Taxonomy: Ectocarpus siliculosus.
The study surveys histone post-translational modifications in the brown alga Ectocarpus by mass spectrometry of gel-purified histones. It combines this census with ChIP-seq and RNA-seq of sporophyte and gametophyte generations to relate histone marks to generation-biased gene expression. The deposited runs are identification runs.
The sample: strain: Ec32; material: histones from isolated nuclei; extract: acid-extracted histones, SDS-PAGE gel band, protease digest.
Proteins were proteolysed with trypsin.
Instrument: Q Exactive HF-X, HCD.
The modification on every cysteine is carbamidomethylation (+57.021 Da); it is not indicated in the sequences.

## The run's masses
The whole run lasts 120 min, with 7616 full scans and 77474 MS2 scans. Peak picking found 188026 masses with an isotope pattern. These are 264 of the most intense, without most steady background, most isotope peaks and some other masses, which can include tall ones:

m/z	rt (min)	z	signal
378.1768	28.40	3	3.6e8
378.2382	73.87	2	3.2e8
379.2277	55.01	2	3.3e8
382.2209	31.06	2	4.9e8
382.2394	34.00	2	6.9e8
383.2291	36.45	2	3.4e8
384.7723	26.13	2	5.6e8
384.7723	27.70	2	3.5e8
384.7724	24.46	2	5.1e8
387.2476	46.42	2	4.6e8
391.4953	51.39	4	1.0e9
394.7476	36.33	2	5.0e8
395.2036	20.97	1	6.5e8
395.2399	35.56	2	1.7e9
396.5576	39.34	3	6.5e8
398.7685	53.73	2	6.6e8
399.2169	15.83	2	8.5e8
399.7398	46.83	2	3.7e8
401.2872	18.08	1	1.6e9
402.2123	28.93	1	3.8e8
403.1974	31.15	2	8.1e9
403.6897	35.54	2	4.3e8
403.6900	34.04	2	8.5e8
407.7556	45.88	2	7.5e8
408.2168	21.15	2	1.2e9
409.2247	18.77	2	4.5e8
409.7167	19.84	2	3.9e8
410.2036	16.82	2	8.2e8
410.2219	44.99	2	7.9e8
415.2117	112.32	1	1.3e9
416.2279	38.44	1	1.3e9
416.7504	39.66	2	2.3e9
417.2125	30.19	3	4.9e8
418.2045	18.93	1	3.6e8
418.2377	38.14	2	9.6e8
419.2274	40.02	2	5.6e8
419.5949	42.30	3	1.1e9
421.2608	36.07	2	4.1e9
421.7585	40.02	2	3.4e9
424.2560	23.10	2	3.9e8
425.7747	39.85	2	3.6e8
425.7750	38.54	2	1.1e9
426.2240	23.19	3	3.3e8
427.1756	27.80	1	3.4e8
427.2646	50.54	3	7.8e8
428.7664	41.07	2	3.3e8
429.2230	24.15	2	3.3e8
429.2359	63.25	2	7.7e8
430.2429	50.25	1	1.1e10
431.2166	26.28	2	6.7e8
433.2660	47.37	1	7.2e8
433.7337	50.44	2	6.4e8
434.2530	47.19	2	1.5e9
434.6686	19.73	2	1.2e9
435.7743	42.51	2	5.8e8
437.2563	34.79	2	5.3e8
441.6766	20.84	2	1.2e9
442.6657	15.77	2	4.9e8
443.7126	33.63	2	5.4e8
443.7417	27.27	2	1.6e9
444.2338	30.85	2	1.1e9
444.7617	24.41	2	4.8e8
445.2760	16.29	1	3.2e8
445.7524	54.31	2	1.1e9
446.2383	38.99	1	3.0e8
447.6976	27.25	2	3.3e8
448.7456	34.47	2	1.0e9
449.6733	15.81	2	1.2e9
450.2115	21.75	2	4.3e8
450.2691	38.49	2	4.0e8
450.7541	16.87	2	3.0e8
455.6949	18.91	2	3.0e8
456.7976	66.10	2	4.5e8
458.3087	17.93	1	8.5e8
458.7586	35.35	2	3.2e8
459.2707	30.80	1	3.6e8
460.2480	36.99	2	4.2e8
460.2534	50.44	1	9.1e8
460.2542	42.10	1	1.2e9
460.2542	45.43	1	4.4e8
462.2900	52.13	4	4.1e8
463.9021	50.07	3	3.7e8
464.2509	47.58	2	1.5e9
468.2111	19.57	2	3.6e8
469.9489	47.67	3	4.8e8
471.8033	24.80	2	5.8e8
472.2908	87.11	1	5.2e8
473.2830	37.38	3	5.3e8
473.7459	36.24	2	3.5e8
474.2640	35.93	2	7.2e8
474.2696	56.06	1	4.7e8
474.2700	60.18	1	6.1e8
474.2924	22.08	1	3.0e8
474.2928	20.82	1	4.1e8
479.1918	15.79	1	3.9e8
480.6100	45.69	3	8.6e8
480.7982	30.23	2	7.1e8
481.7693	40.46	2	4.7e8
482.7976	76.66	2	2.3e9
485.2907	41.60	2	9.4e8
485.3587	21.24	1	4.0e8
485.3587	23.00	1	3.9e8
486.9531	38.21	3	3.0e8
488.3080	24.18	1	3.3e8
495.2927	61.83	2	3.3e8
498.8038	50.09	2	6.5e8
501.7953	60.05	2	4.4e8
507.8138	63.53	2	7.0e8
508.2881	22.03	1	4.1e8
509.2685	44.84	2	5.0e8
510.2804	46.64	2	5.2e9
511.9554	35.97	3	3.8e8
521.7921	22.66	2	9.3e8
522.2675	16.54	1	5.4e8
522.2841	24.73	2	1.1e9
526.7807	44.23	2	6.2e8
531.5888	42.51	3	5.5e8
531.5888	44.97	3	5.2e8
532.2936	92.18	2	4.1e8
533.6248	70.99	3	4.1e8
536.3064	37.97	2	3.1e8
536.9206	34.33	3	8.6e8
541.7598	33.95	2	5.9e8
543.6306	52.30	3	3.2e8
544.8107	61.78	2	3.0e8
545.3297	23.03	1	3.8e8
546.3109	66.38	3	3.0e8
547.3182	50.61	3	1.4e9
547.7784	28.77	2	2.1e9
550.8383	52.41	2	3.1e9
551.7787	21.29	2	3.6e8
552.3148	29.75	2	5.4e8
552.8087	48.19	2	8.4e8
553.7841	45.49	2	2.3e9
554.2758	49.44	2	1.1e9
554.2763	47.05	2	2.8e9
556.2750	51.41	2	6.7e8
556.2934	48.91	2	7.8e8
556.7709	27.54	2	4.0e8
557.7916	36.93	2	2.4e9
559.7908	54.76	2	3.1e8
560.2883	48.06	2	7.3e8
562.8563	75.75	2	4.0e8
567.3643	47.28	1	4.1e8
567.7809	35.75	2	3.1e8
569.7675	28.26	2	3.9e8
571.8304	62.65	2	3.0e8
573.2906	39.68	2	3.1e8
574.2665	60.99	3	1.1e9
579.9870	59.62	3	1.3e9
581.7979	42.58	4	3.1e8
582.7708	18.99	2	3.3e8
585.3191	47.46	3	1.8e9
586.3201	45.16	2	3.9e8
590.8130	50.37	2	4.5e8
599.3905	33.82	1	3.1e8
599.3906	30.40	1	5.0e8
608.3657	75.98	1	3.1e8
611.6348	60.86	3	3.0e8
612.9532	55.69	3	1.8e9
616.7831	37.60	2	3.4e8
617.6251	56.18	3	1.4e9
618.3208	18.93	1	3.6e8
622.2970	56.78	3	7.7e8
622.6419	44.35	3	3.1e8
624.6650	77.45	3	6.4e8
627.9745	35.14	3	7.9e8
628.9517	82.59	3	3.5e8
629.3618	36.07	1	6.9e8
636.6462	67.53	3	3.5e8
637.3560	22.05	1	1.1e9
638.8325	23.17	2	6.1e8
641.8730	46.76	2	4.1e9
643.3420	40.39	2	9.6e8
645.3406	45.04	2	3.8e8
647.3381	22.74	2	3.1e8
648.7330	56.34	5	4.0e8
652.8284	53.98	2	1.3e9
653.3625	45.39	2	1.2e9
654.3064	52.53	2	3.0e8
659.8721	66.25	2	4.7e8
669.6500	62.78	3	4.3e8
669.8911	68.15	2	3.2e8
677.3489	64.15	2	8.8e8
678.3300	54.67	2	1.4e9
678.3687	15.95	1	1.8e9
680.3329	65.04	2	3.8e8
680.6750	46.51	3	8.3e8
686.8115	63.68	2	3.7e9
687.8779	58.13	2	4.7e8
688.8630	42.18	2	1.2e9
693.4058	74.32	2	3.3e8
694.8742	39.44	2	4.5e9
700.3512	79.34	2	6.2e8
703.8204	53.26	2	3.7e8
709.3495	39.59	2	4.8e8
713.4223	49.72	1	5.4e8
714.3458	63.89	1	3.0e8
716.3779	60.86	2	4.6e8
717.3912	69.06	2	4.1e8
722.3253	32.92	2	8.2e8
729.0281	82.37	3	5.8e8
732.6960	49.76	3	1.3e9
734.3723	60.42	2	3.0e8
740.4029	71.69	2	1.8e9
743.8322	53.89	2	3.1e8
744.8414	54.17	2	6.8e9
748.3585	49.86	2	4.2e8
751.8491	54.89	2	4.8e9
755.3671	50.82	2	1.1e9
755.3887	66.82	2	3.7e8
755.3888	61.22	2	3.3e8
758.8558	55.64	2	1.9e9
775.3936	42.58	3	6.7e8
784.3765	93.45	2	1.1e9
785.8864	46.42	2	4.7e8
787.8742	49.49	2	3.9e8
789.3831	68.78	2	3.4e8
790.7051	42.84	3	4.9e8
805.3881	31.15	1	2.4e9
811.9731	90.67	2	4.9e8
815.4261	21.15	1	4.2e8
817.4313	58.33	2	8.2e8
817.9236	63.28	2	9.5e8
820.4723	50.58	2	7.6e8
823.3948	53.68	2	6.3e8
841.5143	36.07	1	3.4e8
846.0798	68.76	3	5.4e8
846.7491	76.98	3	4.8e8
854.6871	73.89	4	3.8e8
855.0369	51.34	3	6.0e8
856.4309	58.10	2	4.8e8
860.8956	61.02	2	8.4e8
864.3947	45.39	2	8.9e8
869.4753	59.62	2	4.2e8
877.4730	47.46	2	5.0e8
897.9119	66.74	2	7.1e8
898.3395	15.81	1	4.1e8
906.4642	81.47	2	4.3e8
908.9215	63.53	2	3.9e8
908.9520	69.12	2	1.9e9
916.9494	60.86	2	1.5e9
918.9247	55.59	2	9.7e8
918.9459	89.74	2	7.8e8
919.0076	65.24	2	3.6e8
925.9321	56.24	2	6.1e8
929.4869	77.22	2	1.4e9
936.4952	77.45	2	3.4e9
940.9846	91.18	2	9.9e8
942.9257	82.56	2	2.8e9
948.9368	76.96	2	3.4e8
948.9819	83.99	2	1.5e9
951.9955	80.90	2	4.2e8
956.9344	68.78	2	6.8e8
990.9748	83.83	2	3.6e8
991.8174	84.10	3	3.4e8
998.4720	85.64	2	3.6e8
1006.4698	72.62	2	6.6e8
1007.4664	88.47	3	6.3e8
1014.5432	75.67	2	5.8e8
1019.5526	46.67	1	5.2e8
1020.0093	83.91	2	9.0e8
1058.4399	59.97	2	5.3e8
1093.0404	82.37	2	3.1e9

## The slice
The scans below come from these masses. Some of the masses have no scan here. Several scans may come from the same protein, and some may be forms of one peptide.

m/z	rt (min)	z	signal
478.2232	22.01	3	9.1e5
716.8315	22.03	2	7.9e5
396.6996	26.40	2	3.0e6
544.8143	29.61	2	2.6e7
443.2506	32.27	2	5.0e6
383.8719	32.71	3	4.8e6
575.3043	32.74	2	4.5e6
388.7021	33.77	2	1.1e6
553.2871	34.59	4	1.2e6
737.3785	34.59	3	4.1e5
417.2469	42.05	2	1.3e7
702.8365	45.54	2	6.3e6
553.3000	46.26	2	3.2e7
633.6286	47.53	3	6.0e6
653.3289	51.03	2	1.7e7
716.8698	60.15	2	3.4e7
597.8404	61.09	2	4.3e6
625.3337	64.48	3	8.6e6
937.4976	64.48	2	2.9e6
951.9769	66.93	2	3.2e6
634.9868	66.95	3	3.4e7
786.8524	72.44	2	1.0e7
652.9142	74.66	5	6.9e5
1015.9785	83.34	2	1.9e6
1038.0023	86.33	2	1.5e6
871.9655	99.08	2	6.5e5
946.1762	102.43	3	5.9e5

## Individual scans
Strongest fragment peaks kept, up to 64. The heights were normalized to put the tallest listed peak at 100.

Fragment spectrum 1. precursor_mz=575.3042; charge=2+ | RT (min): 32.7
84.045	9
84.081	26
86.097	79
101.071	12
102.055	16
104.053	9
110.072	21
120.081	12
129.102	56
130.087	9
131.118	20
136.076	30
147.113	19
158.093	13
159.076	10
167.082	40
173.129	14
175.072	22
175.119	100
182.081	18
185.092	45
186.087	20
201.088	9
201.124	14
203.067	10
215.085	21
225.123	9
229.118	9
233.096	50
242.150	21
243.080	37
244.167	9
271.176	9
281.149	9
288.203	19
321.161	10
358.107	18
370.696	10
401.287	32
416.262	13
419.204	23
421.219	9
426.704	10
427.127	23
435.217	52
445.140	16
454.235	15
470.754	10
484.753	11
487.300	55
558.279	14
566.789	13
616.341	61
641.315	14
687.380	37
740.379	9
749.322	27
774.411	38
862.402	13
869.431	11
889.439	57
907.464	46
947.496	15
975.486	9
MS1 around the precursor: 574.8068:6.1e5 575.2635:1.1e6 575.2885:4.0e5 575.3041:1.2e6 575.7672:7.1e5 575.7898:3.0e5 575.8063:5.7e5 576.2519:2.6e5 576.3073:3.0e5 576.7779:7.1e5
Fragment annotation: 84.045 [imm E-H2O], 86.097 [imm L/I], 101.071 [imm Q], 102.055 [imm E], 136.076 [imm Y], 158.093 [a2], 175.119 [y1], 186.087 [b2], 271.176 [y2-NH3], 288.203 [y2], 401.287 [y3], 566.789 [precursor-NH3^2], 749.322 [b6], 862.402 [b7], 947.496 [y7-NH3], 975.486 [b8]
Shortlist:
- GQYREDLLR: fairly high, 90%
Protein: Beta-1,6-glucan active enzyme, family GH16 (Esi_0100_0034, D8LC98)
Probable second peptide in the scan: EMDSAEAQIR (2+), giving 416.262 [y3], 487.300 [y4], 616.341 [y5], 687.380 [y6], 774.411 [y7], 889.439 [y8]

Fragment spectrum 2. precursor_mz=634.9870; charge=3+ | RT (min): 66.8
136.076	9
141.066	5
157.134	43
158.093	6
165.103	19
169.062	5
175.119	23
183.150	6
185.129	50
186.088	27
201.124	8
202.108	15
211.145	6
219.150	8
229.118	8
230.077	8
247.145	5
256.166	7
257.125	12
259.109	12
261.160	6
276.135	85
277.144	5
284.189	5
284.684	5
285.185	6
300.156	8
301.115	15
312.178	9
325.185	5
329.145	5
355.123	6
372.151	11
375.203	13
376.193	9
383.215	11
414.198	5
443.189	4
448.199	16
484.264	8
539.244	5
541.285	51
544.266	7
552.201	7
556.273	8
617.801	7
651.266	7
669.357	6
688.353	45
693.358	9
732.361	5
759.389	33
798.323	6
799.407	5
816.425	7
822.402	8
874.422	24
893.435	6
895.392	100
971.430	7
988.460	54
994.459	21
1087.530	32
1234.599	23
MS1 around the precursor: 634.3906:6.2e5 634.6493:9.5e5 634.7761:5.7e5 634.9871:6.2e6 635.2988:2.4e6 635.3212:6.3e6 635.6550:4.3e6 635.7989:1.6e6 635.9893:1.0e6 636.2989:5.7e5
Fragment annotation: 157.134 [a2], 158.093 [y1-NH3], 175.119 [y1], 185.129 [b2], 186.088 [internal-AN], 201.124 [internal-DL-CO], 219.150 [internal-FV-CO], 229.118 [internal-DL], 230.077 [internal-ND], 247.145 [internal-FV], 256.166 [b3], 257.125 [internal-AAN], 261.160 [internal-LF], 300.156 [internal-ADL], 301.115 [internal-NAD], 312.178 [y2], 329.145 [internal-VND], 372.151 [internal-ANAD], 383.215 [y3], 414.198 [internal-NADL], 484.264 [y4], 539.244 [b6-NH3], 541.285 [y5], 544.266 [y10^2], 556.273 [b6], 617.801 [y11^2], 669.357 [b7], 688.353 [y6], 759.389 [y7], 816.425 [b8], 874.422 [y8], 971.430 [y9-NH3], 988.460 [y9], 1087.530 [y10], 1234.599 [y11]
Shortlist:
- LAANADLFVNDAFGTAHR: high, 99%
Protein: Phosphoglycerate kinase (PGK, D8LEV5)
Probable second peptide in the scan: FQVPFVCGCR (2+), giving 276.135 [b2], 375.203 [b3], 552.201 [y4], 651.266 [y5], 895.392 [y7], 994.459 [y8]

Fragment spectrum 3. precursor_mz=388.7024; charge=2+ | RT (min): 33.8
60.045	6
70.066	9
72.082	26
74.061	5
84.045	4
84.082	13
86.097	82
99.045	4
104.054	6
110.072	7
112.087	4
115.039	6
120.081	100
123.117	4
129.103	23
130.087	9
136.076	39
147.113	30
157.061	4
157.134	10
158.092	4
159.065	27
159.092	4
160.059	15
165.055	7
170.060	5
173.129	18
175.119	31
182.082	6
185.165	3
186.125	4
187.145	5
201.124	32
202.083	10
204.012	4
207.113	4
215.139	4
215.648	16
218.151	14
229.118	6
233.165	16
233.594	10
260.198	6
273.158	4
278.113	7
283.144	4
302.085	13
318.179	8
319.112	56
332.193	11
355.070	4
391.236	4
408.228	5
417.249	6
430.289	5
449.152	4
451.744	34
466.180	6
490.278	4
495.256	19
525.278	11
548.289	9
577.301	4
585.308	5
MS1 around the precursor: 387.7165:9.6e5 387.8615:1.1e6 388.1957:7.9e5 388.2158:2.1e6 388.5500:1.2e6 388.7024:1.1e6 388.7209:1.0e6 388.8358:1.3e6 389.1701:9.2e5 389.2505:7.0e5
Fragment annotation: 72.082 [imm V], 84.082 [imm K-NH3], 86.097 [imm L/I], 104.054 [imm M], 129.103 [y1-H2O], 130.087 [y1-NH3], 147.113 [y1], 186.125 [y2-H2O], 201.124 [a2], 229.118 [b2], 318.179 [y4], 417.249 [y5], 548.289 [y6]
Shortlist:
- DLMVGGGK: high, 98%
Protein: Beta-1,6-glucan active enzyme, family GH16 (Esi_0100_0034, D8LC98)

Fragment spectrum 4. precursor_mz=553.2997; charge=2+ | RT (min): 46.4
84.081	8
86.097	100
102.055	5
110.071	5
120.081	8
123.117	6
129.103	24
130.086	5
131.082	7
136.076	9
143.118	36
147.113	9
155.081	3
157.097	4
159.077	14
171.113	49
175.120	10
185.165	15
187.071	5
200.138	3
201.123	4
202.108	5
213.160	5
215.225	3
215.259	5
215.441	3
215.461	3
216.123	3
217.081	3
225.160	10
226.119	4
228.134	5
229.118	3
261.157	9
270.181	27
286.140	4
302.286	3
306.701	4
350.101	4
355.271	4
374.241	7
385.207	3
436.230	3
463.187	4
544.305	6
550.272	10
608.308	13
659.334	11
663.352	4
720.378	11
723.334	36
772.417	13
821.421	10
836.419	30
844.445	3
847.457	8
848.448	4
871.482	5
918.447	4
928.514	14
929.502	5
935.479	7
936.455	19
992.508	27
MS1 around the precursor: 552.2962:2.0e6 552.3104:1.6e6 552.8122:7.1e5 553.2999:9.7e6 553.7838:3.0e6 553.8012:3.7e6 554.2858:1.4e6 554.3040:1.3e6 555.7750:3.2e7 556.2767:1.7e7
Fragment annotation: 84.081 [imm K-NH3], 86.097 [imm L/I], 129.103 [y1-H2O], 130.086 [y1-NH3], 143.118 [a2], 147.113 [y1], 157.097 [internal-GV], 171.113 [b2], 185.165 [internal-VI-CO], 200.138 [internal-LN-CO], 201.123 [internal-ID-CO], 213.160 [internal-VI], 228.134 [internal-LN], 229.118 [internal-ID], 261.157 [y2], 270.181 [b3], 350.101 [internal-DSM[Oxidation]], 374.241 [y3], 385.207 [internal-GVID], 463.187 [internal-IDSM[Oxidation]], 608.308 [y5], 659.334 [y6-CH4SO], 723.334 [y6], 772.417 [y7-CH4SO], 836.419 [y7], 928.514 [y9-CH4SO], 935.479 [y8], 992.508 [y9]
Shortlist:
- IGVIDSM[Oxidation]LNK: high, 99%
Protein: Phosphoglycerate kinase (PGK, D8LEV5)

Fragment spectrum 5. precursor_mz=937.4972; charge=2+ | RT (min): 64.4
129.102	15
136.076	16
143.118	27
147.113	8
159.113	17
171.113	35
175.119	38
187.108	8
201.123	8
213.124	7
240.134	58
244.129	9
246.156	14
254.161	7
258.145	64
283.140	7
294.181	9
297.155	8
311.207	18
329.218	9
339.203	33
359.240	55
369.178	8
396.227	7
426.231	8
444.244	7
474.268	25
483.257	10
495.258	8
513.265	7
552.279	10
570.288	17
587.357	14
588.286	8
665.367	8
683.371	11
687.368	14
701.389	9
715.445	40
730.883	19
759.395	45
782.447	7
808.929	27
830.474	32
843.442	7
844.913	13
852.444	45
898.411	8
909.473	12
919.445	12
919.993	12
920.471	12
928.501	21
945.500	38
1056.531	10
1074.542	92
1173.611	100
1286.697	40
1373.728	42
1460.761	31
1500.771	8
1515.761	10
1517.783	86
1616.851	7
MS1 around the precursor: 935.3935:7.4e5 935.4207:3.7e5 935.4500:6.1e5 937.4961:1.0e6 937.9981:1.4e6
Fragment annotation: 143.118 [a2], 159.113 [internal-SV-CO], 171.113 [b2], 175.119 [y1], 187.108 [internal-SV], 201.123 [internal-LS], 240.134 [b3-H2O], 244.129 [internal-DK], 246.156 [y2], 258.145 [b3], 339.203 [b4-H2O], 359.240 [y3], 396.227 [b5-H2O], 474.268 [y4], 483.257 [b6-H2O], 570.288 [b7-H2O], 587.357 [y5], 683.371 [b8-H2O], 687.368 [y12^2], 701.389 [b8], 715.445 [y6], 730.883 [y13^2], 759.395 [y14^2], 782.447 [b9-H2O], 808.929 [y15^2], 830.474 [y7], 843.442 [y16-H2O^2], 852.444 [y16^2], 928.501 [precursor-H2O^2], 945.500 [y8], 1056.531 [y9-H2O], 1074.542 [y9], 1173.611 [y10], 1286.697 [y11], 1373.728 [y12], 1460.761 [y13], 1515.761 [b15], 1517.783 [y14], 1616.851 [y15]
Shortlist:
- GLSVGSSLVEDDKLDLAR: high, 99%
Protein: Phosphoglycerate kinase (PGK, D8LEV5)

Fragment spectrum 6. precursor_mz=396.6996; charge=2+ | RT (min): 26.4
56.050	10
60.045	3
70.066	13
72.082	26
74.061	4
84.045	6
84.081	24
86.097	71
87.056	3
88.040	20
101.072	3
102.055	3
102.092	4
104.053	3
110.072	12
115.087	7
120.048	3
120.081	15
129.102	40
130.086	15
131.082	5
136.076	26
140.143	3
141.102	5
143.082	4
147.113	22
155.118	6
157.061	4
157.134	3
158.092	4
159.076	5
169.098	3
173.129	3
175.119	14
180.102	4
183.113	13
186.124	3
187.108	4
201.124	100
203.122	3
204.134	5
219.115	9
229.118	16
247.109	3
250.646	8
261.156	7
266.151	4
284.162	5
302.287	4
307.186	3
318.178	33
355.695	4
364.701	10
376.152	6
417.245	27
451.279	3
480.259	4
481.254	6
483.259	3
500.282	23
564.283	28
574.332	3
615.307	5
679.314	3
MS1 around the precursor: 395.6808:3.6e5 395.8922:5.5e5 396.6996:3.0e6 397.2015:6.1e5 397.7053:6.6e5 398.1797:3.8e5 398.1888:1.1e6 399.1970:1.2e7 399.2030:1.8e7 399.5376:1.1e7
Relative to scan 3, this peptide measures about 15.99 Da heavier. The peaks in common include that scan's b2, y1, y4 and y5. Moved by the same mass: scan 3's y6 to 564.283.
Fragment annotation: 72.082 [imm V], 84.081 [imm K-NH3], 86.097 [imm L/I], 88.040 [a1], 104.053 [imm M], 129.102 [y1-H2O], 130.086 [y1-NH3], 147.113 [y1], 186.124 [y2-H2O], 187.108 [y2-NH3], 201.124 [a2], 204.134 [y2], 219.115 [internal-M[Oxidation]V-CO], 229.118 [b2], 247.109 [internal-M[Oxidation]V], 261.156 [y3], 318.178 [y4], 364.701 [precursor-CH4SO^2], 376.152 [b3], 417.245 [y5], 500.282 [y6-CH4SO], 564.283 [y6]
Shortlist:
- DLM[Oxidation]VGGGK: high, 99%
Protein: Beta-1,6-glucan active enzyme, family GH16 (Esi_0100_0034, D8LC98)

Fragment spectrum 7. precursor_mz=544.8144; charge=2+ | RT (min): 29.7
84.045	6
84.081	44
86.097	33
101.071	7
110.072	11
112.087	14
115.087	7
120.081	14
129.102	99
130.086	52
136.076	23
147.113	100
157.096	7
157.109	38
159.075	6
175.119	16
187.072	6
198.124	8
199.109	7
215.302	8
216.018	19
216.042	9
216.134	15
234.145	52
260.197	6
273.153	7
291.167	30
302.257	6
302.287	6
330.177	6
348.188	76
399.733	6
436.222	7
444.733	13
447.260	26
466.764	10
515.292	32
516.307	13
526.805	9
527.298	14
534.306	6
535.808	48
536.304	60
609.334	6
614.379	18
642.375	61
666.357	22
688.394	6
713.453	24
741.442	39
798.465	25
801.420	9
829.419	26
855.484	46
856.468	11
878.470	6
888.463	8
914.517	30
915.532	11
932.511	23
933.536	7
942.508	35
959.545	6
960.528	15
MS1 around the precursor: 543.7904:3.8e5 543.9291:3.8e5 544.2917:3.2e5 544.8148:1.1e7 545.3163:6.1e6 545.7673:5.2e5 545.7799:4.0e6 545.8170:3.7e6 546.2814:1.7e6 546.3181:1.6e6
Fragment annotation: 84.081 [imm K-NH3], 112.087 [imm R-NH3], 120.081 [imm F], 129.102 [y1-H2O], 130.086 [y1-NH3], 147.113 [y1], 157.096 [internal-VG], 216.134 [y2-H2O], 234.145 [y2], 273.153 [y3-H2O], 291.167 [y3], 330.177 [y4-H2O], 348.188 [y4], 399.733 [b8^2], 447.260 [y5], 466.764 [y10^2], 535.808 [precursor-H2O^2], 536.304 [precursor-NH3^2], 614.379 [a6], 642.375 [b6], 688.394 [y8], 741.442 [b7], 798.465 [b8], 855.484 [b9], 914.517 [y10-H2O], 932.511 [y10], 942.508 [b10]
Shortlist:
- RPFAAVVGGSK: high, 99%
Protein: Phosphoglycerate kinase (PGK, D8LEV5)

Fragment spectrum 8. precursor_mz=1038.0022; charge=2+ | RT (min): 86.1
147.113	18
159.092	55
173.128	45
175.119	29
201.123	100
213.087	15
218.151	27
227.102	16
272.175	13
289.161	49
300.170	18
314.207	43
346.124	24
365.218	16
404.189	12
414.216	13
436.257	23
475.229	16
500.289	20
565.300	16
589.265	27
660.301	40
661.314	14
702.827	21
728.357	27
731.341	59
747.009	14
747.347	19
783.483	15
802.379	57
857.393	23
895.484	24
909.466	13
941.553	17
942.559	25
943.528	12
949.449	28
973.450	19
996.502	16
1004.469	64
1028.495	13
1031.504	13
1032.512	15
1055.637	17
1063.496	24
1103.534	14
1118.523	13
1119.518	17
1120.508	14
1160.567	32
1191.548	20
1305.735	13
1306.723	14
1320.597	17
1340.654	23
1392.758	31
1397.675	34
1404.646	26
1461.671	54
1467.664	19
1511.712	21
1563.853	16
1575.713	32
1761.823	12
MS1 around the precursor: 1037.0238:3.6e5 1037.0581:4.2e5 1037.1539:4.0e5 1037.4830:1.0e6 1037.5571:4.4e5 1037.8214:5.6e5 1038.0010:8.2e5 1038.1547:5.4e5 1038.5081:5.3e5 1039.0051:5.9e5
Fragment annotation: 147.113 [y1], 159.092 [imm W], 173.128 [a2], 201.123 [b2], 218.151 [y2], 272.175 [internal-IW-CO], 300.170 [internal-IW], 314.207 [b3], 365.218 [y3], 414.216 [internal-IWN], 436.257 [y4], 500.289 [b4], 565.300 [y5], 702.827 [y12^2], 728.357 [y6], 731.341 [y13^2], 857.393 [y7], 1004.469 [y8], 1103.534 [y9], 1160.567 [y10], 1340.654 [y12-CH4SO], 1397.675 [y13-CH4SO], 1404.646 [y12], 1461.671 [y13], 1511.712 [y14-CH4SO], 1575.713 [y14], 1761.823 [y15]
Shortlist:
- TVIWNGPM[Oxidation]GVFEYEAFAK: high, 99%
Protein: Phosphoglycerate kinase (PGK, D8LEV5)
Probable second peptide in the scan: GGGLM[Oxidation]NDGGVVNINAGSLFEQNFAAANADGGR (3+), giving 175.119 [y1], 289.161 [y3], 404.189 [y4], 475.229 [y5], 589.265 [y6], 660.301 [y7], 802.379 [y9], 949.449 [y10], 1063.496 [y11], 1191.548 [y12], 1320.597 [y13], 1467.664 [y14]

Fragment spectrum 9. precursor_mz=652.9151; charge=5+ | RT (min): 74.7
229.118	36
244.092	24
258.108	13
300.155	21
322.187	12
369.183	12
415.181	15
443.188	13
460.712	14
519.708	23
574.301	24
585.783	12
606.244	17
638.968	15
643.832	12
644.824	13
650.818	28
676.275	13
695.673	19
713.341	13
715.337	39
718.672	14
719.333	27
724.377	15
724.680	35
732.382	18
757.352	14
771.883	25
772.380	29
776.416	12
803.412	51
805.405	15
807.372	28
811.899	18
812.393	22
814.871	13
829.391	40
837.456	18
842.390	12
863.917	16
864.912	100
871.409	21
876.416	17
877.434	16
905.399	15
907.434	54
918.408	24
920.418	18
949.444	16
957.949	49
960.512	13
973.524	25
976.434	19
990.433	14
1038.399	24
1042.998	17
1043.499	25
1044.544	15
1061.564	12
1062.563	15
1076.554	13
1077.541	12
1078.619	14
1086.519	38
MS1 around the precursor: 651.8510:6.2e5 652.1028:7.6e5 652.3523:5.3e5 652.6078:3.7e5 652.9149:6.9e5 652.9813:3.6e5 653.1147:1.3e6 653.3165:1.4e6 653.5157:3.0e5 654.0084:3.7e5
Fragment annotation: 244.092 [b3], 258.108 [internal-ADA], 300.155 [internal-IAD], 443.188 [b5], 606.244 [b6], 638.968 [y15^3], 695.673 [y17^3], 719.333 [b7], 724.680 [y18^3], 807.372 [y12^2], 863.917 [y13^2], 905.399 [b9], 907.434 [y14^2], 949.444 [y15-NH3^2], 957.949 [y15^2], 976.434 [b10], 990.433 [y7], 1042.998 [y17^2], 1043.499 [y17^2 iso1], 1086.519 [y18^2]
Shortlist:
- GADQAYIADAISGLTSLTHTHFHEYHNYK: fairly high, 90%
Protein: Beta-1,6-glucan active enzyme, family GH16 (Esi_0100_0034, D8LC98)

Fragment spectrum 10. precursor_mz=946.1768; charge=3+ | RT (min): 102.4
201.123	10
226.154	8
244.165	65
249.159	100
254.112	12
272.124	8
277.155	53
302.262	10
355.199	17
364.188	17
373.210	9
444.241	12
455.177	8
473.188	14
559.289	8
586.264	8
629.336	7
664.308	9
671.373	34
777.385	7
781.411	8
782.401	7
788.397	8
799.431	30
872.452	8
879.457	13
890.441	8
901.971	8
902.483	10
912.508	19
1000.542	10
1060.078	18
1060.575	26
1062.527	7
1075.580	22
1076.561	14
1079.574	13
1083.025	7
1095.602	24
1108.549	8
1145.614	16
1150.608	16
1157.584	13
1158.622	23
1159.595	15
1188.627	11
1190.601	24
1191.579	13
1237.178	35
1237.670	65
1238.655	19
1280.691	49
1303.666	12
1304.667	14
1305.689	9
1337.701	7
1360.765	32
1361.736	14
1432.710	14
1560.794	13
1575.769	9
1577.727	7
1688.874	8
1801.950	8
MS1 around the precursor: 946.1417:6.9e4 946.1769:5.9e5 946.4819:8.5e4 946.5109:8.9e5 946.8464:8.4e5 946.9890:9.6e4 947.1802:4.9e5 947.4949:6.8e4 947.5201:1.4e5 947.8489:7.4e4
Fragment annotation: 201.123 [internal-LS], 226.154 [y2-H2O], 244.165 [y2], 249.159 [a2], 254.112 [internal-SPS-H2O], 272.124 [internal-SPS], 277.155 [b2], 355.199 [y3-H2O], 364.188 [b3], 373.210 [y3], 444.241 [y4], 559.289 [internal-PSVAGF], 629.336 [b6-H2O], 671.373 [y7], 781.411 [y8-H2O], 782.401 [y8-NH3], 799.431 [y8], 872.452 [b16-H2O^2], 912.508 [y9], 1060.078 [y19^2], 1060.575 [y19^2 iso1], 1075.580 [y10], 1095.602 [y20^2], 1188.627 [y22^2], 1190.601 [y11], 1237.178 [y23^2], 1237.670 [y23^2 iso1], 1280.691 [y24^2], 1303.666 [y12], 1304.667 [y12 iso1], 1432.710 [y13], 1688.874 [y15], 1801.950 [y16]
Shortlist:
- YLSPSVAGFLLQKELDYLQGAVAEPK: high, 99%
Protein: Phosphoglycerate kinase (PGK, D8LEV5)

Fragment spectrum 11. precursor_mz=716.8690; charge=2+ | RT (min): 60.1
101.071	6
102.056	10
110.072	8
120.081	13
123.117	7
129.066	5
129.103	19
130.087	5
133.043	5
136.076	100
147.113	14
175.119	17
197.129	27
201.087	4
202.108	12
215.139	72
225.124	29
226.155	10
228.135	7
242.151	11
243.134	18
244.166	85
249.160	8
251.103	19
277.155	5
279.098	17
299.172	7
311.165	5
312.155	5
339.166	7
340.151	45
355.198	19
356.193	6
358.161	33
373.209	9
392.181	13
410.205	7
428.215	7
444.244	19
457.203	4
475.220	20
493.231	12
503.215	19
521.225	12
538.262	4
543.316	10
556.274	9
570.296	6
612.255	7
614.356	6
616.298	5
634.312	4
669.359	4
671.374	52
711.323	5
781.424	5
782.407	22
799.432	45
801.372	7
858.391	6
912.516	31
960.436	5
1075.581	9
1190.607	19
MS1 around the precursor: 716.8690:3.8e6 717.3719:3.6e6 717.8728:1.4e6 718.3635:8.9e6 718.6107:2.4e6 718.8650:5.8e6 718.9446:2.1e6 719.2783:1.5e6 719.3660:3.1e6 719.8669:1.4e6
Compared with scan 10, this peptide measures about 1403.79 Da lighter. Shared peaks include that scan's y2, y3, y4, y7, y8, y9, y10 and y11.
Fragment annotation: 101.071 [imm Q], 102.056 [a1], 129.066 [internal-GA], 129.103 [y1-H2O], 130.087 [y1-NH3], 136.076 [imm Y], 147.113 [y1], 201.087 [internal-AE], 215.139 [a2], 225.124 [b2-H2O], 226.155 [y2-H2O], 228.135 [internal-GAV], 242.151 [internal-LQ], 243.134 [b2], 244.166 [y2], 249.160 [internal-YL-CO], 251.103 [internal-DY-CO], 277.155 [internal-YL], 279.098 [internal-DY], 299.172 [internal-LQG], 340.151 [b3-H2O], 355.198 [y3-H2O], 356.193 [internal-QGAV], 358.161 [b3], 373.209 [y3], 392.181 [internal-LDY], 444.244 [y4], 493.231 [a4], 503.215 [b4-H2O], 521.225 [b4], 543.316 [y5], 614.356 [y6], 616.298 [b5-H2O], 634.312 [b5], 671.374 [y7], 781.424 [y8-H2O], 782.407 [y8-NH3], 799.432 [y8], 801.372 [b7-H2O], 912.516 [y9], 1075.581 [y10], 1190.607 [y11]
Shortlist:
- ELDYLQGAVAEPK: high, 99%
Protein: Phosphoglycerate kinase (PGK, D8LEV5)

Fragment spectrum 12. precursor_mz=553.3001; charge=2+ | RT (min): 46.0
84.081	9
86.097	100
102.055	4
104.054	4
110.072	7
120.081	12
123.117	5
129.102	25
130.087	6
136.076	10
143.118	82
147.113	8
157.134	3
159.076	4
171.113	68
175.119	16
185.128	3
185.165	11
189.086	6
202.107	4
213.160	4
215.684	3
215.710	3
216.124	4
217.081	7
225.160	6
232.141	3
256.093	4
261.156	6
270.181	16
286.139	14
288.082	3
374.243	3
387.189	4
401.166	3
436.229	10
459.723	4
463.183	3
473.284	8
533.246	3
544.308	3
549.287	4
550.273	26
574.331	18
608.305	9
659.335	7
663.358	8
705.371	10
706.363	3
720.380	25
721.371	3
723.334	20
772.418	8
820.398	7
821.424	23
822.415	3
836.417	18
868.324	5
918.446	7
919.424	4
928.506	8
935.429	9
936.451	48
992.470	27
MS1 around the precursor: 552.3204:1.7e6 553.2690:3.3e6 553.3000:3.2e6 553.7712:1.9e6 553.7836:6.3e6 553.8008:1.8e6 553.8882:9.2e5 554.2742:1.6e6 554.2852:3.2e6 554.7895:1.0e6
Same precursor as scan 4 and at about the same time. Recurring here: scan 4's b2, b3, y1, y2, y3, y5, y6 and y7.
Fragment annotation: 84.081 [imm K-NH3], 86.097 [imm L/I], 104.054 [imm M], 129.102 [y1-H2O], 130.087 [y1-NH3], 143.118 [a2], 147.113 [y1], 171.113 [b2], 185.165 [internal-VI-CO], 213.160 [internal-VI], 261.156 [y2], 270.181 [b3], 374.243 [y3], 463.183 [internal-IDSM[Oxidation]], 544.308 [y5-CH4SO], 608.305 [y5], 659.335 [y6-CH4SO], 723.334 [y6], 772.418 [y7-CH4SO], 836.417 [y7], 928.506 [y9-CH4SO]
Shortlist:
- IGVIDSM[Oxidation]LNK: high, 99%
Protein: Phosphoglycerate kinase (PGK, D8LEV5)

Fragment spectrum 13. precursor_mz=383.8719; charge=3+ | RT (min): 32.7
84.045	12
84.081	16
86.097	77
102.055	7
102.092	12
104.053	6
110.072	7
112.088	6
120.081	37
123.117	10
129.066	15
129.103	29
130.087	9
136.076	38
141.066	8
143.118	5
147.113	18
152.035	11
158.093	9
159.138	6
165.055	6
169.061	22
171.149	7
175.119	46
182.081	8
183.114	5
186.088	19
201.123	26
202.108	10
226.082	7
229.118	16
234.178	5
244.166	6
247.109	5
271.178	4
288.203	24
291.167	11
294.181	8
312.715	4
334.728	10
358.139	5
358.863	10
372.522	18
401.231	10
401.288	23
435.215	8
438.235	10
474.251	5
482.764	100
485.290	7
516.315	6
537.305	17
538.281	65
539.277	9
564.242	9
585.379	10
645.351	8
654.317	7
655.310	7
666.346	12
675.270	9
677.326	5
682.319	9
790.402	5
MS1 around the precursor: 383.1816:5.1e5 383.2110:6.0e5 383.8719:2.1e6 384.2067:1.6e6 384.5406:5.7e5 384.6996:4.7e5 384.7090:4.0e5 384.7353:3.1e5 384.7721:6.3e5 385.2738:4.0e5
Same neutral mass as scan 1, at another charge and at about the same time. Shared peaks include that scan's b2, y1, y2 and y3.
Fragment annotation: 84.045 [imm E-H2O], 86.097 [imm L/I], 102.055 [imm E], 112.088 [imm R-NH3], 136.076 [imm Y], 158.093 [a2], 169.061 [b2-NH3], 175.119 [y1], 186.088 [b2], 201.123 [internal-DL-CO], 229.118 [internal-DL], 271.178 [y2-NH3], 288.203 [y2], 401.231 [y6^2], 401.288 [y3], 474.251 [y7-NH3^2], 482.764 [y7^2], 516.315 [y4], 538.281 [y8-NH3^2], 564.242 [internal-YRED], 645.351 [y5]
Shortlist:
- GQYREDLLR: high, 99%
Protein: Beta-1,6-glucan active enzyme, family GH16 (Esi_0100_0034, D8LC98)

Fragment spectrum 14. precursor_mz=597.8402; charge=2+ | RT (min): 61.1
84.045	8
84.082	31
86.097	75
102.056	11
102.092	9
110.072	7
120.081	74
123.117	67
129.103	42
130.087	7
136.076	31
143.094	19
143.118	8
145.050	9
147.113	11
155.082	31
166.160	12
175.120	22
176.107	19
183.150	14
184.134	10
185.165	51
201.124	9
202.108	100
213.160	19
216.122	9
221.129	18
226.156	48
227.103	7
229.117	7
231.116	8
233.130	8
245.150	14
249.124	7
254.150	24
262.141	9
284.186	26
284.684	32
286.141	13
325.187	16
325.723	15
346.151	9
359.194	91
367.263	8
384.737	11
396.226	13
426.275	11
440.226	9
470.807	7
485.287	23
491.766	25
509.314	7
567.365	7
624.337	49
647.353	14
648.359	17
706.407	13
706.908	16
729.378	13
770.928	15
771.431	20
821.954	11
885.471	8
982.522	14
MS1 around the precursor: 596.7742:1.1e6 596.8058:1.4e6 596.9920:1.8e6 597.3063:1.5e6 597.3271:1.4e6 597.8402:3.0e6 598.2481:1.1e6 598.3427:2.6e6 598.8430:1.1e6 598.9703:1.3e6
Fragment annotation: 84.082 [imm K-NH3], 86.097 [imm L/I], 185.165 [a2], 213.160 [b2], 254.150 [internal-PGV], 262.141 [y2], 325.187 [internal-PGVA], 359.194 [y3], 396.226 [internal-PGVAA], 491.766 [y10^2], 509.314 [internal-PGVAAL], 729.378 [y7], 885.471 [y9], 982.522 [y10]
Shortlist:
- VLPGVAALDPKD: fairly high, 90%
Protein: Phosphoglycerate kinase (PGK, D8LEV5)

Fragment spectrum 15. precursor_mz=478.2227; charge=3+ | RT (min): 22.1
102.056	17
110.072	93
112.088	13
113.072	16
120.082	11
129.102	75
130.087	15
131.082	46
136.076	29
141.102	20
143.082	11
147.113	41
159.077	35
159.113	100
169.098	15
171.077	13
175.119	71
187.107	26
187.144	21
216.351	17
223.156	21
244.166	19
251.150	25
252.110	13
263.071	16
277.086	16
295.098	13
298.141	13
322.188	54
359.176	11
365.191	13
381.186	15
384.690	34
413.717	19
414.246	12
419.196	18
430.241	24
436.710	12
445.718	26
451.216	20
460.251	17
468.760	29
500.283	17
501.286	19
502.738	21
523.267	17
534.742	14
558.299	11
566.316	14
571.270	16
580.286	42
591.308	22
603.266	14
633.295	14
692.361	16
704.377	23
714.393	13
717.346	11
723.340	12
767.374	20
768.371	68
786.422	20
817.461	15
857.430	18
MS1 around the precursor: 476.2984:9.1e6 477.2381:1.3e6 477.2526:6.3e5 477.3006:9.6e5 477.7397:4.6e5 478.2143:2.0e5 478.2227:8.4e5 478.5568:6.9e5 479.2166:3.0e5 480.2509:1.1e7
Fragment annotation: 110.072 [imm H], 112.088 [imm R-NH3], 120.082 [imm F], 136.076 [imm Y], 175.119 [y1], 359.176 [y6^2], 365.191 [b3], 502.738 [y9-CH4SO^2], 523.267 [y4], 534.742 [y9^2], 571.270 [y10-CH4SO^2], 580.286 [y5], 603.266 [y10^2], 717.346 [y6]
Shortlist:
- INHFGM[Oxidation]HGYQGR: high, 99%
Protein: Beta-1,6-glucan active enzyme, family GH16 (Esi_0100_0034, D8LC98)

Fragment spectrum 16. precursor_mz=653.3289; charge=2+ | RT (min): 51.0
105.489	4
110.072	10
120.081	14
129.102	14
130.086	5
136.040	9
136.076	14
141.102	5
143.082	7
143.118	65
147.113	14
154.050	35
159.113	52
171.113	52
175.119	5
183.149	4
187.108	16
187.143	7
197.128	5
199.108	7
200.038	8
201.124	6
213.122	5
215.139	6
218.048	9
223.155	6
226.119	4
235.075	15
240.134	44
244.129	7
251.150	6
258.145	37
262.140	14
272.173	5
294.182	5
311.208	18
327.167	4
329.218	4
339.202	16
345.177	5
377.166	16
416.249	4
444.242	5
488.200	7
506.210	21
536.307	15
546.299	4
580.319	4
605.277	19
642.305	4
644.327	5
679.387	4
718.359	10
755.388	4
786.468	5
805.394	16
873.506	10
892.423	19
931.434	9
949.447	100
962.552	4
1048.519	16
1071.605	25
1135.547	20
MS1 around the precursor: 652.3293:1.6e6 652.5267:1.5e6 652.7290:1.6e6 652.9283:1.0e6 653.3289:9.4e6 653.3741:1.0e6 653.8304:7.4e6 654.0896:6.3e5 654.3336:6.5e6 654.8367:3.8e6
Relative to scan 5, this peptide measures about 568.34 Da lighter. Shared peaks include that scan's b2 and b3. Shifted by that mass: that scan's y6 to 147.113 (y1 here), y7 to 262.140 (y2 here), y8 to 377.166 (y3 here), y9 to 506.210 (y4 here), y10 to 605.277 (y5 here).
Fragment annotation: 129.102 [y1-H2O], 130.086 [y1-NH3], 143.118 [a2], 147.113 [y1], 159.113 [internal-SV-CO], 171.113 [b2], 187.108 [internal-SV], 201.124 [internal-LS], 240.134 [b3-H2O], 244.129 [y2-H2O], 258.145 [b3], 262.140 [y2], 339.202 [b4-H2O], 345.177 [internal-GSSL], 377.166 [y3], 488.200 [y4-H2O], 506.210 [y4], 605.277 [y5], 644.327 [precursor-H2O^2], 718.359 [y6], 805.394 [y7], 892.423 [y8], 931.434 [y9-H2O], 949.447 [y9], 1048.519 [y10], 1135.547 [y11]
Shortlist:
- GLSVGSSLVEDDK: high, 99%
Protein: Phosphoglycerate kinase (PGK, D8LEV5)

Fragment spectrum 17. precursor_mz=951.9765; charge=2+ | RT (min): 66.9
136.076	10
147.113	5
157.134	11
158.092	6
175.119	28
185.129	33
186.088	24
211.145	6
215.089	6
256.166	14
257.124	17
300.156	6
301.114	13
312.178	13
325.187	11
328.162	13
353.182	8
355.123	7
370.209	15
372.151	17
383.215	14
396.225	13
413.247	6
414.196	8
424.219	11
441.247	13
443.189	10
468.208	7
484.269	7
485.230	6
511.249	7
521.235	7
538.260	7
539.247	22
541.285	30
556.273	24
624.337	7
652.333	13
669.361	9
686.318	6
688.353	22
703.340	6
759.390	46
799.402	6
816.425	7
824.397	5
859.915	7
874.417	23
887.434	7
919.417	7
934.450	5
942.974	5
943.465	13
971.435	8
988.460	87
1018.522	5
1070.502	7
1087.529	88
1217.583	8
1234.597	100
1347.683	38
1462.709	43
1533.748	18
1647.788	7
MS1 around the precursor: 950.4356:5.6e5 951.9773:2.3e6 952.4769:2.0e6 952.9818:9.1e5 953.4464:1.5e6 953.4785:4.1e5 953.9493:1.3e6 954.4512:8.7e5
Same neutral mass as scan 2, in a different charge state and at about the same time. The peaks in common include scan 2's y3, y5, y6, y7, y8, y9, y10 and y11.
Fragment annotation: 157.134 [a2], 158.092 [y1-NH3], 175.119 [y1], 185.129 [b2], 186.088 [internal-AN], 256.166 [b3], 257.124 [internal-AAN], 300.156 [internal-ADL], 301.114 [internal-NAD], 312.178 [y2], 328.162 [internal-AANA], 353.182 [b4-NH3], 370.209 [b4], 372.151 [internal-ANAD], 383.215 [y3], 414.196 [internal-NADL], 424.219 [b5-NH3], 441.247 [b5], 538.260 [b6-H2O], 539.247 [b6-NH3], 541.285 [y5], 556.273 [b6], 652.333 [b7-NH3], 669.361 [b7], 688.353 [y6], 759.390 [y7], 799.402 [b8-NH3], 816.425 [b8], 824.397 [y15^2], 859.915 [y16^2], 874.417 [y8], 942.974 [precursor-H2O^2], 943.465 [precursor-NH3^2], 971.435 [y9-NH3], 988.460 [y9], 1070.502 [y10-NH3], 1087.529 [y10], 1234.597 [y11], 1347.683 [y12], 1462.709 [y13], 1533.748 [y14], 1647.788 [y15]
Shortlist:
- LAANADLFVNDAFGTAHR: high, 99%
Protein: Phosphoglycerate kinase (PGK, D8LEV5)

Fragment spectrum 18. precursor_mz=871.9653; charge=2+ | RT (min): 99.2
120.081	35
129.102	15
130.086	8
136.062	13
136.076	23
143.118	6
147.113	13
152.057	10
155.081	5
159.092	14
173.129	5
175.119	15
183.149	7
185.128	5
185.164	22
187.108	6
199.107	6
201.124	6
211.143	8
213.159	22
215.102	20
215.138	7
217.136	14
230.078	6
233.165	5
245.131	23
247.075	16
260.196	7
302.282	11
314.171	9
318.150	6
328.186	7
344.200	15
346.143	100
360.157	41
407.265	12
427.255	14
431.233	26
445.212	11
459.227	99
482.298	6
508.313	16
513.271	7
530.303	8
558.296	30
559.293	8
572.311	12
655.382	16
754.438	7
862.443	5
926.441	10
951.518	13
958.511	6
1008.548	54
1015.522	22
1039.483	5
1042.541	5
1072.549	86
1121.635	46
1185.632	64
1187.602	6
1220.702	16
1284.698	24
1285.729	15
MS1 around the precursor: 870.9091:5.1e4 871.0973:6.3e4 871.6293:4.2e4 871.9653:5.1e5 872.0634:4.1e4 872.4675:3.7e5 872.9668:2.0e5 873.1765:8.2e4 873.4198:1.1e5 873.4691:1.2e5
Fragment annotation: 120.081 [imm F], 129.102 [y1-H2O], 130.086 [y1-NH3], 147.113 [y1], 185.164 [internal-LV-CO], 187.108 [a2], 213.159 [internal-LV], 215.102 [b2], 217.136 [internal-ML-CO], 245.131 [internal-ML], 247.075 [internal-DM], 260.196 [y2], 318.150 [a3], 344.200 [internal-MLV], 346.143 [b3], 360.157 [internal-DML], 407.265 [y3], 431.233 [a4], 459.227 [b4], 508.313 [y4], 530.303 [a5], 558.296 [b5], 655.382 [y5], 958.511 [y8], 1008.548 [y10-CH4SO], 1015.522 [y9], 1072.549 [y10], 1121.635 [y11-CH4SO], 1185.632 [y11], 1220.702 [y12-CH4SO], 1284.698 [y12]
Shortlist:
- VDMLVIGGGM[Oxidation]VFTFLK: high, 99%
Protein: Phosphoglycerate kinase (PGK, D8LEV5)

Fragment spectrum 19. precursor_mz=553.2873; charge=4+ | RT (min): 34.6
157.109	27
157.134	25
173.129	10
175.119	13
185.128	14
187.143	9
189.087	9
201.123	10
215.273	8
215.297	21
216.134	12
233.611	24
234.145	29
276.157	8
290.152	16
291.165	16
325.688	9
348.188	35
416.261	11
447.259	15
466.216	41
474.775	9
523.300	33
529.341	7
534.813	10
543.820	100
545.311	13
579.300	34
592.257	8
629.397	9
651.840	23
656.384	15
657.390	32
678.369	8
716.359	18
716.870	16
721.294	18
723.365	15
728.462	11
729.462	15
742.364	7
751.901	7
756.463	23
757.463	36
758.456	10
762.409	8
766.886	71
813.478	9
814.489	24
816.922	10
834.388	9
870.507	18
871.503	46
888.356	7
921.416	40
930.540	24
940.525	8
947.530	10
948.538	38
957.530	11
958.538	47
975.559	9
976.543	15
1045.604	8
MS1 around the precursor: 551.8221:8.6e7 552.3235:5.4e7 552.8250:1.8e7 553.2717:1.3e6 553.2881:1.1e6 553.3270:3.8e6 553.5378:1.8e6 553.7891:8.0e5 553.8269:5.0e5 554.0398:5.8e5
Fragment annotation: 157.109 [y1-H2O], 175.119 [y1], 233.611 [b4^2], 290.152 [b5^2], 416.261 [y3], 466.216 [b4], 529.341 [y4], 579.300 [b5], 651.840 [y11^2], 678.369 [b6], 716.359 [y12^2], 766.886 [y13^2]
Shortlist:
- GRHDLVTETDRSNEALIQR: fairly high, 90%
Protein: Inositol-1-monophosphatase (Esi_0451_0019, D7G1M5)

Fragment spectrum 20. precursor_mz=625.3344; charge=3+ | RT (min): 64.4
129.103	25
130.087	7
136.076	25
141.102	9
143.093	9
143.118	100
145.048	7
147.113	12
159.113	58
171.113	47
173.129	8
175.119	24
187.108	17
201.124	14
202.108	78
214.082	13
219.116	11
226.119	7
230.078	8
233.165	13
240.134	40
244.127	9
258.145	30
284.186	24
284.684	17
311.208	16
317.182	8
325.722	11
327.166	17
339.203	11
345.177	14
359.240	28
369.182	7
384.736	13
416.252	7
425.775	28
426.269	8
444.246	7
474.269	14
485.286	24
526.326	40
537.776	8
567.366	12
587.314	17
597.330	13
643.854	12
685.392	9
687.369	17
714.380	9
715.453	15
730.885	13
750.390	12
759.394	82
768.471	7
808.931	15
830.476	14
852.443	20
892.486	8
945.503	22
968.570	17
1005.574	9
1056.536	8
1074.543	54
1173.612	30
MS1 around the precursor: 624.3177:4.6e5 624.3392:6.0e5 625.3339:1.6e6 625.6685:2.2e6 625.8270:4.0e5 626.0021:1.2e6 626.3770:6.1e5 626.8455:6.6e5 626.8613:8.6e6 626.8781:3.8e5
The same neutral mass as scan 5, in a different charge state and at about the same time. The peaks in common include scan 5's y8, y9, y10, y12^2, y13^2, y14^2, y15^2 and y16^2.
Fragment annotation: 143.118 [a2], 159.113 [internal-SV-CO], 171.113 [b2], 173.129 [internal-LS-CO], 175.119 [y1], 187.108 [internal-SV], 201.124 [internal-LS], 240.134 [b3-H2O], 244.127 [internal-DK], 258.145 [b3], 339.203 [b4-H2O], 345.177 [internal-GSSL], 359.240 [y3], 474.269 [y4], 537.776 [y9^2], 587.314 [y10^2], 643.854 [y11^2], 687.369 [y12^2], 715.453 [y6], 730.885 [y13^2], 750.390 [y14-H2O^2], 759.394 [y14^2], 808.931 [y15^2], 830.476 [y7], 852.443 [y16^2], 945.503 [y8], 1056.536 [y9-H2O], 1074.543 [y9], 1173.612 [y10]
Shortlist:
- GLSVGSSLVEDDKLDLAR: high, 99%
Protein: Phosphoglycerate kinase (PGK, D8LEV5)

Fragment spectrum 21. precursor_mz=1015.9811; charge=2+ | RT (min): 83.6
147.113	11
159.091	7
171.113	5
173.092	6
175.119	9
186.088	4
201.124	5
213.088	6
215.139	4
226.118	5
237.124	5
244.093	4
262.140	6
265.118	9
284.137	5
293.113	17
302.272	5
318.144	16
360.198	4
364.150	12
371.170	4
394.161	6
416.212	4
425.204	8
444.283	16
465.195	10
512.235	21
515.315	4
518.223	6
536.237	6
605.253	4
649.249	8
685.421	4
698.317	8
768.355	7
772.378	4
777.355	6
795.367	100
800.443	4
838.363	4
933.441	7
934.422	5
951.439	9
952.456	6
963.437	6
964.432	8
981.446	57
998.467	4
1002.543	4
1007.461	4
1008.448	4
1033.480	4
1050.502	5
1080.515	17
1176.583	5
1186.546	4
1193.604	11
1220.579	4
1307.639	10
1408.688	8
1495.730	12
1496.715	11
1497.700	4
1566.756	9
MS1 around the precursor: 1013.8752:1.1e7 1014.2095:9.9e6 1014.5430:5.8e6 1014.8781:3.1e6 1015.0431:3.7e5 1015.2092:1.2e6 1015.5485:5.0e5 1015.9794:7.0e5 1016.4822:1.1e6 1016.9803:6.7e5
Fragment annotation: 147.113 [y1], 159.091 [imm W], 173.092 [b2], 237.124 [internal-TY-CO], 262.140 [y2], 265.118 [internal-TY], 284.137 [internal-WP], 293.113 [internal-YE], 318.144 [b3-H2O], 364.150 [internal-YEA], 371.170 [internal-PWS], 394.161 [internal-TYE], 416.212 [internal-STNL], 425.204 [y3], 465.195 [b4], 512.235 [y4], 518.223 [b5-H2O], 536.237 [b5], 605.253 [b6-H2O], 698.317 [y5], 777.355 [y6-H2O], 795.367 [y6], 838.363 [b8], 933.441 [b9-H2O], 934.422 [b9-NH3], 951.439 [b9], 963.437 [y7-H2O], 964.432 [y7-H2O iso1], 981.446 [y7], 1007.461 [precursor-NH3^2], 1033.480 [b10-NH3], 1050.502 [b10], 1080.515 [y8], 1176.583 [y9-NH3], 1193.604 [y9], 1307.639 [y10], 1408.688 [y11], 1495.730 [y12], 1566.756 [y13]
Shortlist:
- ATYEASTNLVWPWSYDK: high, 99%
Protein: Beta-1,6-glucan active enzyme, family GH16 (Esi_0100_0034, D8LC98)

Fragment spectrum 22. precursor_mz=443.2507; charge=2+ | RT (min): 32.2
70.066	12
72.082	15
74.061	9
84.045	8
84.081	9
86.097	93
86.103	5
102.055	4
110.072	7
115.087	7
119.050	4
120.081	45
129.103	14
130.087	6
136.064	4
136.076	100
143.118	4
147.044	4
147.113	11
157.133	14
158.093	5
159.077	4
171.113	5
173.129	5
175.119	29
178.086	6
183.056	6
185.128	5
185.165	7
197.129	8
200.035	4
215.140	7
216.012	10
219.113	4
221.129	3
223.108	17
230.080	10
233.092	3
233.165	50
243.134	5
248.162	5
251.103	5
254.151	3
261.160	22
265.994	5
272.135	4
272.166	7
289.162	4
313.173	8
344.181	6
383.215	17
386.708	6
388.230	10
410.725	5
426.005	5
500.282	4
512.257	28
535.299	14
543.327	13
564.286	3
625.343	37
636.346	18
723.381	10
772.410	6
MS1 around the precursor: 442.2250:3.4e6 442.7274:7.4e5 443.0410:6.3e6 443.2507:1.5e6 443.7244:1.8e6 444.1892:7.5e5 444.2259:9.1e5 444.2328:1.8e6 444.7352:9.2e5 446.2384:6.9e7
Fragment annotation: 84.045 [imm E-H2O], 86.097 [imm L/I], 102.055 [imm E], 110.072 [imm H], 120.081 [imm F], 158.093 [y1-NH3], 175.119 [y1], 215.140 [internal-IE-CO], 233.165 [a2], 243.134 [internal-IE], 261.160 [b2], 313.173 [y5^2], 383.215 [y3], 386.708 [y6^2], 512.257 [y4], 625.343 [y5], 772.410 [y6]
Shortlist:
- LFIEAHR: high, 98%
Protein: Beta-1,6-glucan active enzyme, family GH16 (Esi_0100_0034, D8LC98)
Probable second peptide in the scan: YSTFVNR (2+), giving 251.103 [b2], 289.162 [y2], 388.230 [y3], 535.299 [y4], 636.346 [y5], 723.381 [y6]

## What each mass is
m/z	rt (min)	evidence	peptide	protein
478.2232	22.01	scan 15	INHFGM[Oxidation]HGYQGR	Beta-1,6-glucan active enzyme, family GH16 (D8LC98)
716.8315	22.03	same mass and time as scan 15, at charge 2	INHFGM[Oxidation]HGYQGR	Beta-1,6-glucan active enzyme, family GH16 (D8LC98)
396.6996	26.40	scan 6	DLM[Oxidation]VGGGK	Beta-1,6-glucan active enzyme, family GH16 (D8LC98)
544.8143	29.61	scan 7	RPFAAVVGGSK	PGK
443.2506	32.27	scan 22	LFIEAHR	Beta-1,6-glucan active enzyme, family GH16 (D8LC98)
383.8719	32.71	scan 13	GQYREDLLR	Beta-1,6-glucan active enzyme, family GH16 (D8LC98)
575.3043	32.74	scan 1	GQYREDLLR	Beta-1,6-glucan active enzyme, family GH16 (D8LC98)
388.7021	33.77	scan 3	DLMVGGGK	Beta-1,6-glucan active enzyme, family GH16 (D8LC98)
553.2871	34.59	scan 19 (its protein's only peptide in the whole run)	GRHDLVTETDRSNEALIQR	Inositol-1-monophosphatase (D7G1M5) (rests on one peptide)
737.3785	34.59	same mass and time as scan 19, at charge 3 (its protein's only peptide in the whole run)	GRHDLVTETDRSNEALIQR	Inositol-1-monophosphatase (D7G1M5) (rests on one peptide)
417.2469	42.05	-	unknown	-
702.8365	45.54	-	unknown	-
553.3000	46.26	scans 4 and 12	IGVIDSM[Oxidation]LNK	PGK
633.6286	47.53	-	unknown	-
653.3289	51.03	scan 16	GLSVGSSLVEDDK	PGK
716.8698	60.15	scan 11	ELDYLQGAVAEPK	PGK
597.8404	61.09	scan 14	VLPGVAALDPKD	PGK
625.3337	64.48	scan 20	GLSVGSSLVEDDKLDLAR	PGK
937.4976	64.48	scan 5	GLSVGSSLVEDDKLDLAR	PGK
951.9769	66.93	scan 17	LAANADLFVNDAFGTAHR	PGK
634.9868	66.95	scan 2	LAANADLFVNDAFGTAHR	PGK
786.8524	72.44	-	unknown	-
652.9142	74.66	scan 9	GADQAYIADAISGLTSLTHTHFHEYHNYK	Beta-1,6-glucan active enzyme, family GH16 (D8LC98)
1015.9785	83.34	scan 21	ATYEASTNLVWPWSYDK	Beta-1,6-glucan active enzyme, family GH16 (D8LC98)
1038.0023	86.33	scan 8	TVIWNGPM[Oxidation]GVFEYEAFAK	PGK
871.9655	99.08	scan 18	VDMLVIGGGM[Oxidation]VFTFLK	PGK
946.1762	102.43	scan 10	YLSPSVAGFLLQKELDYLQGAVAEPK	PGK

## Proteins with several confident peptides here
- Scans 1, 3, 6, 9, 13, 15, 21 and 22: 6 peptides of Beta-1,6-glucan active enzyme, family GH16 (Esi_0100_0034, D8LC98). These scans cover residues 260-276, 293-304, 394-422, 549-555, 569-576 and 659-667 of its 677 residues.
- Scans 2, 4, 5, 7, 8, 10, 11, 12, 14, 16, 17, 18 and 20: 10 peptides of Phosphoglycerate kinase (PGK, D8LEV5). These scans cover residues 223-240, 251-287, 292-317, 320-337, 402-419 and 474-485 of its 485 residues.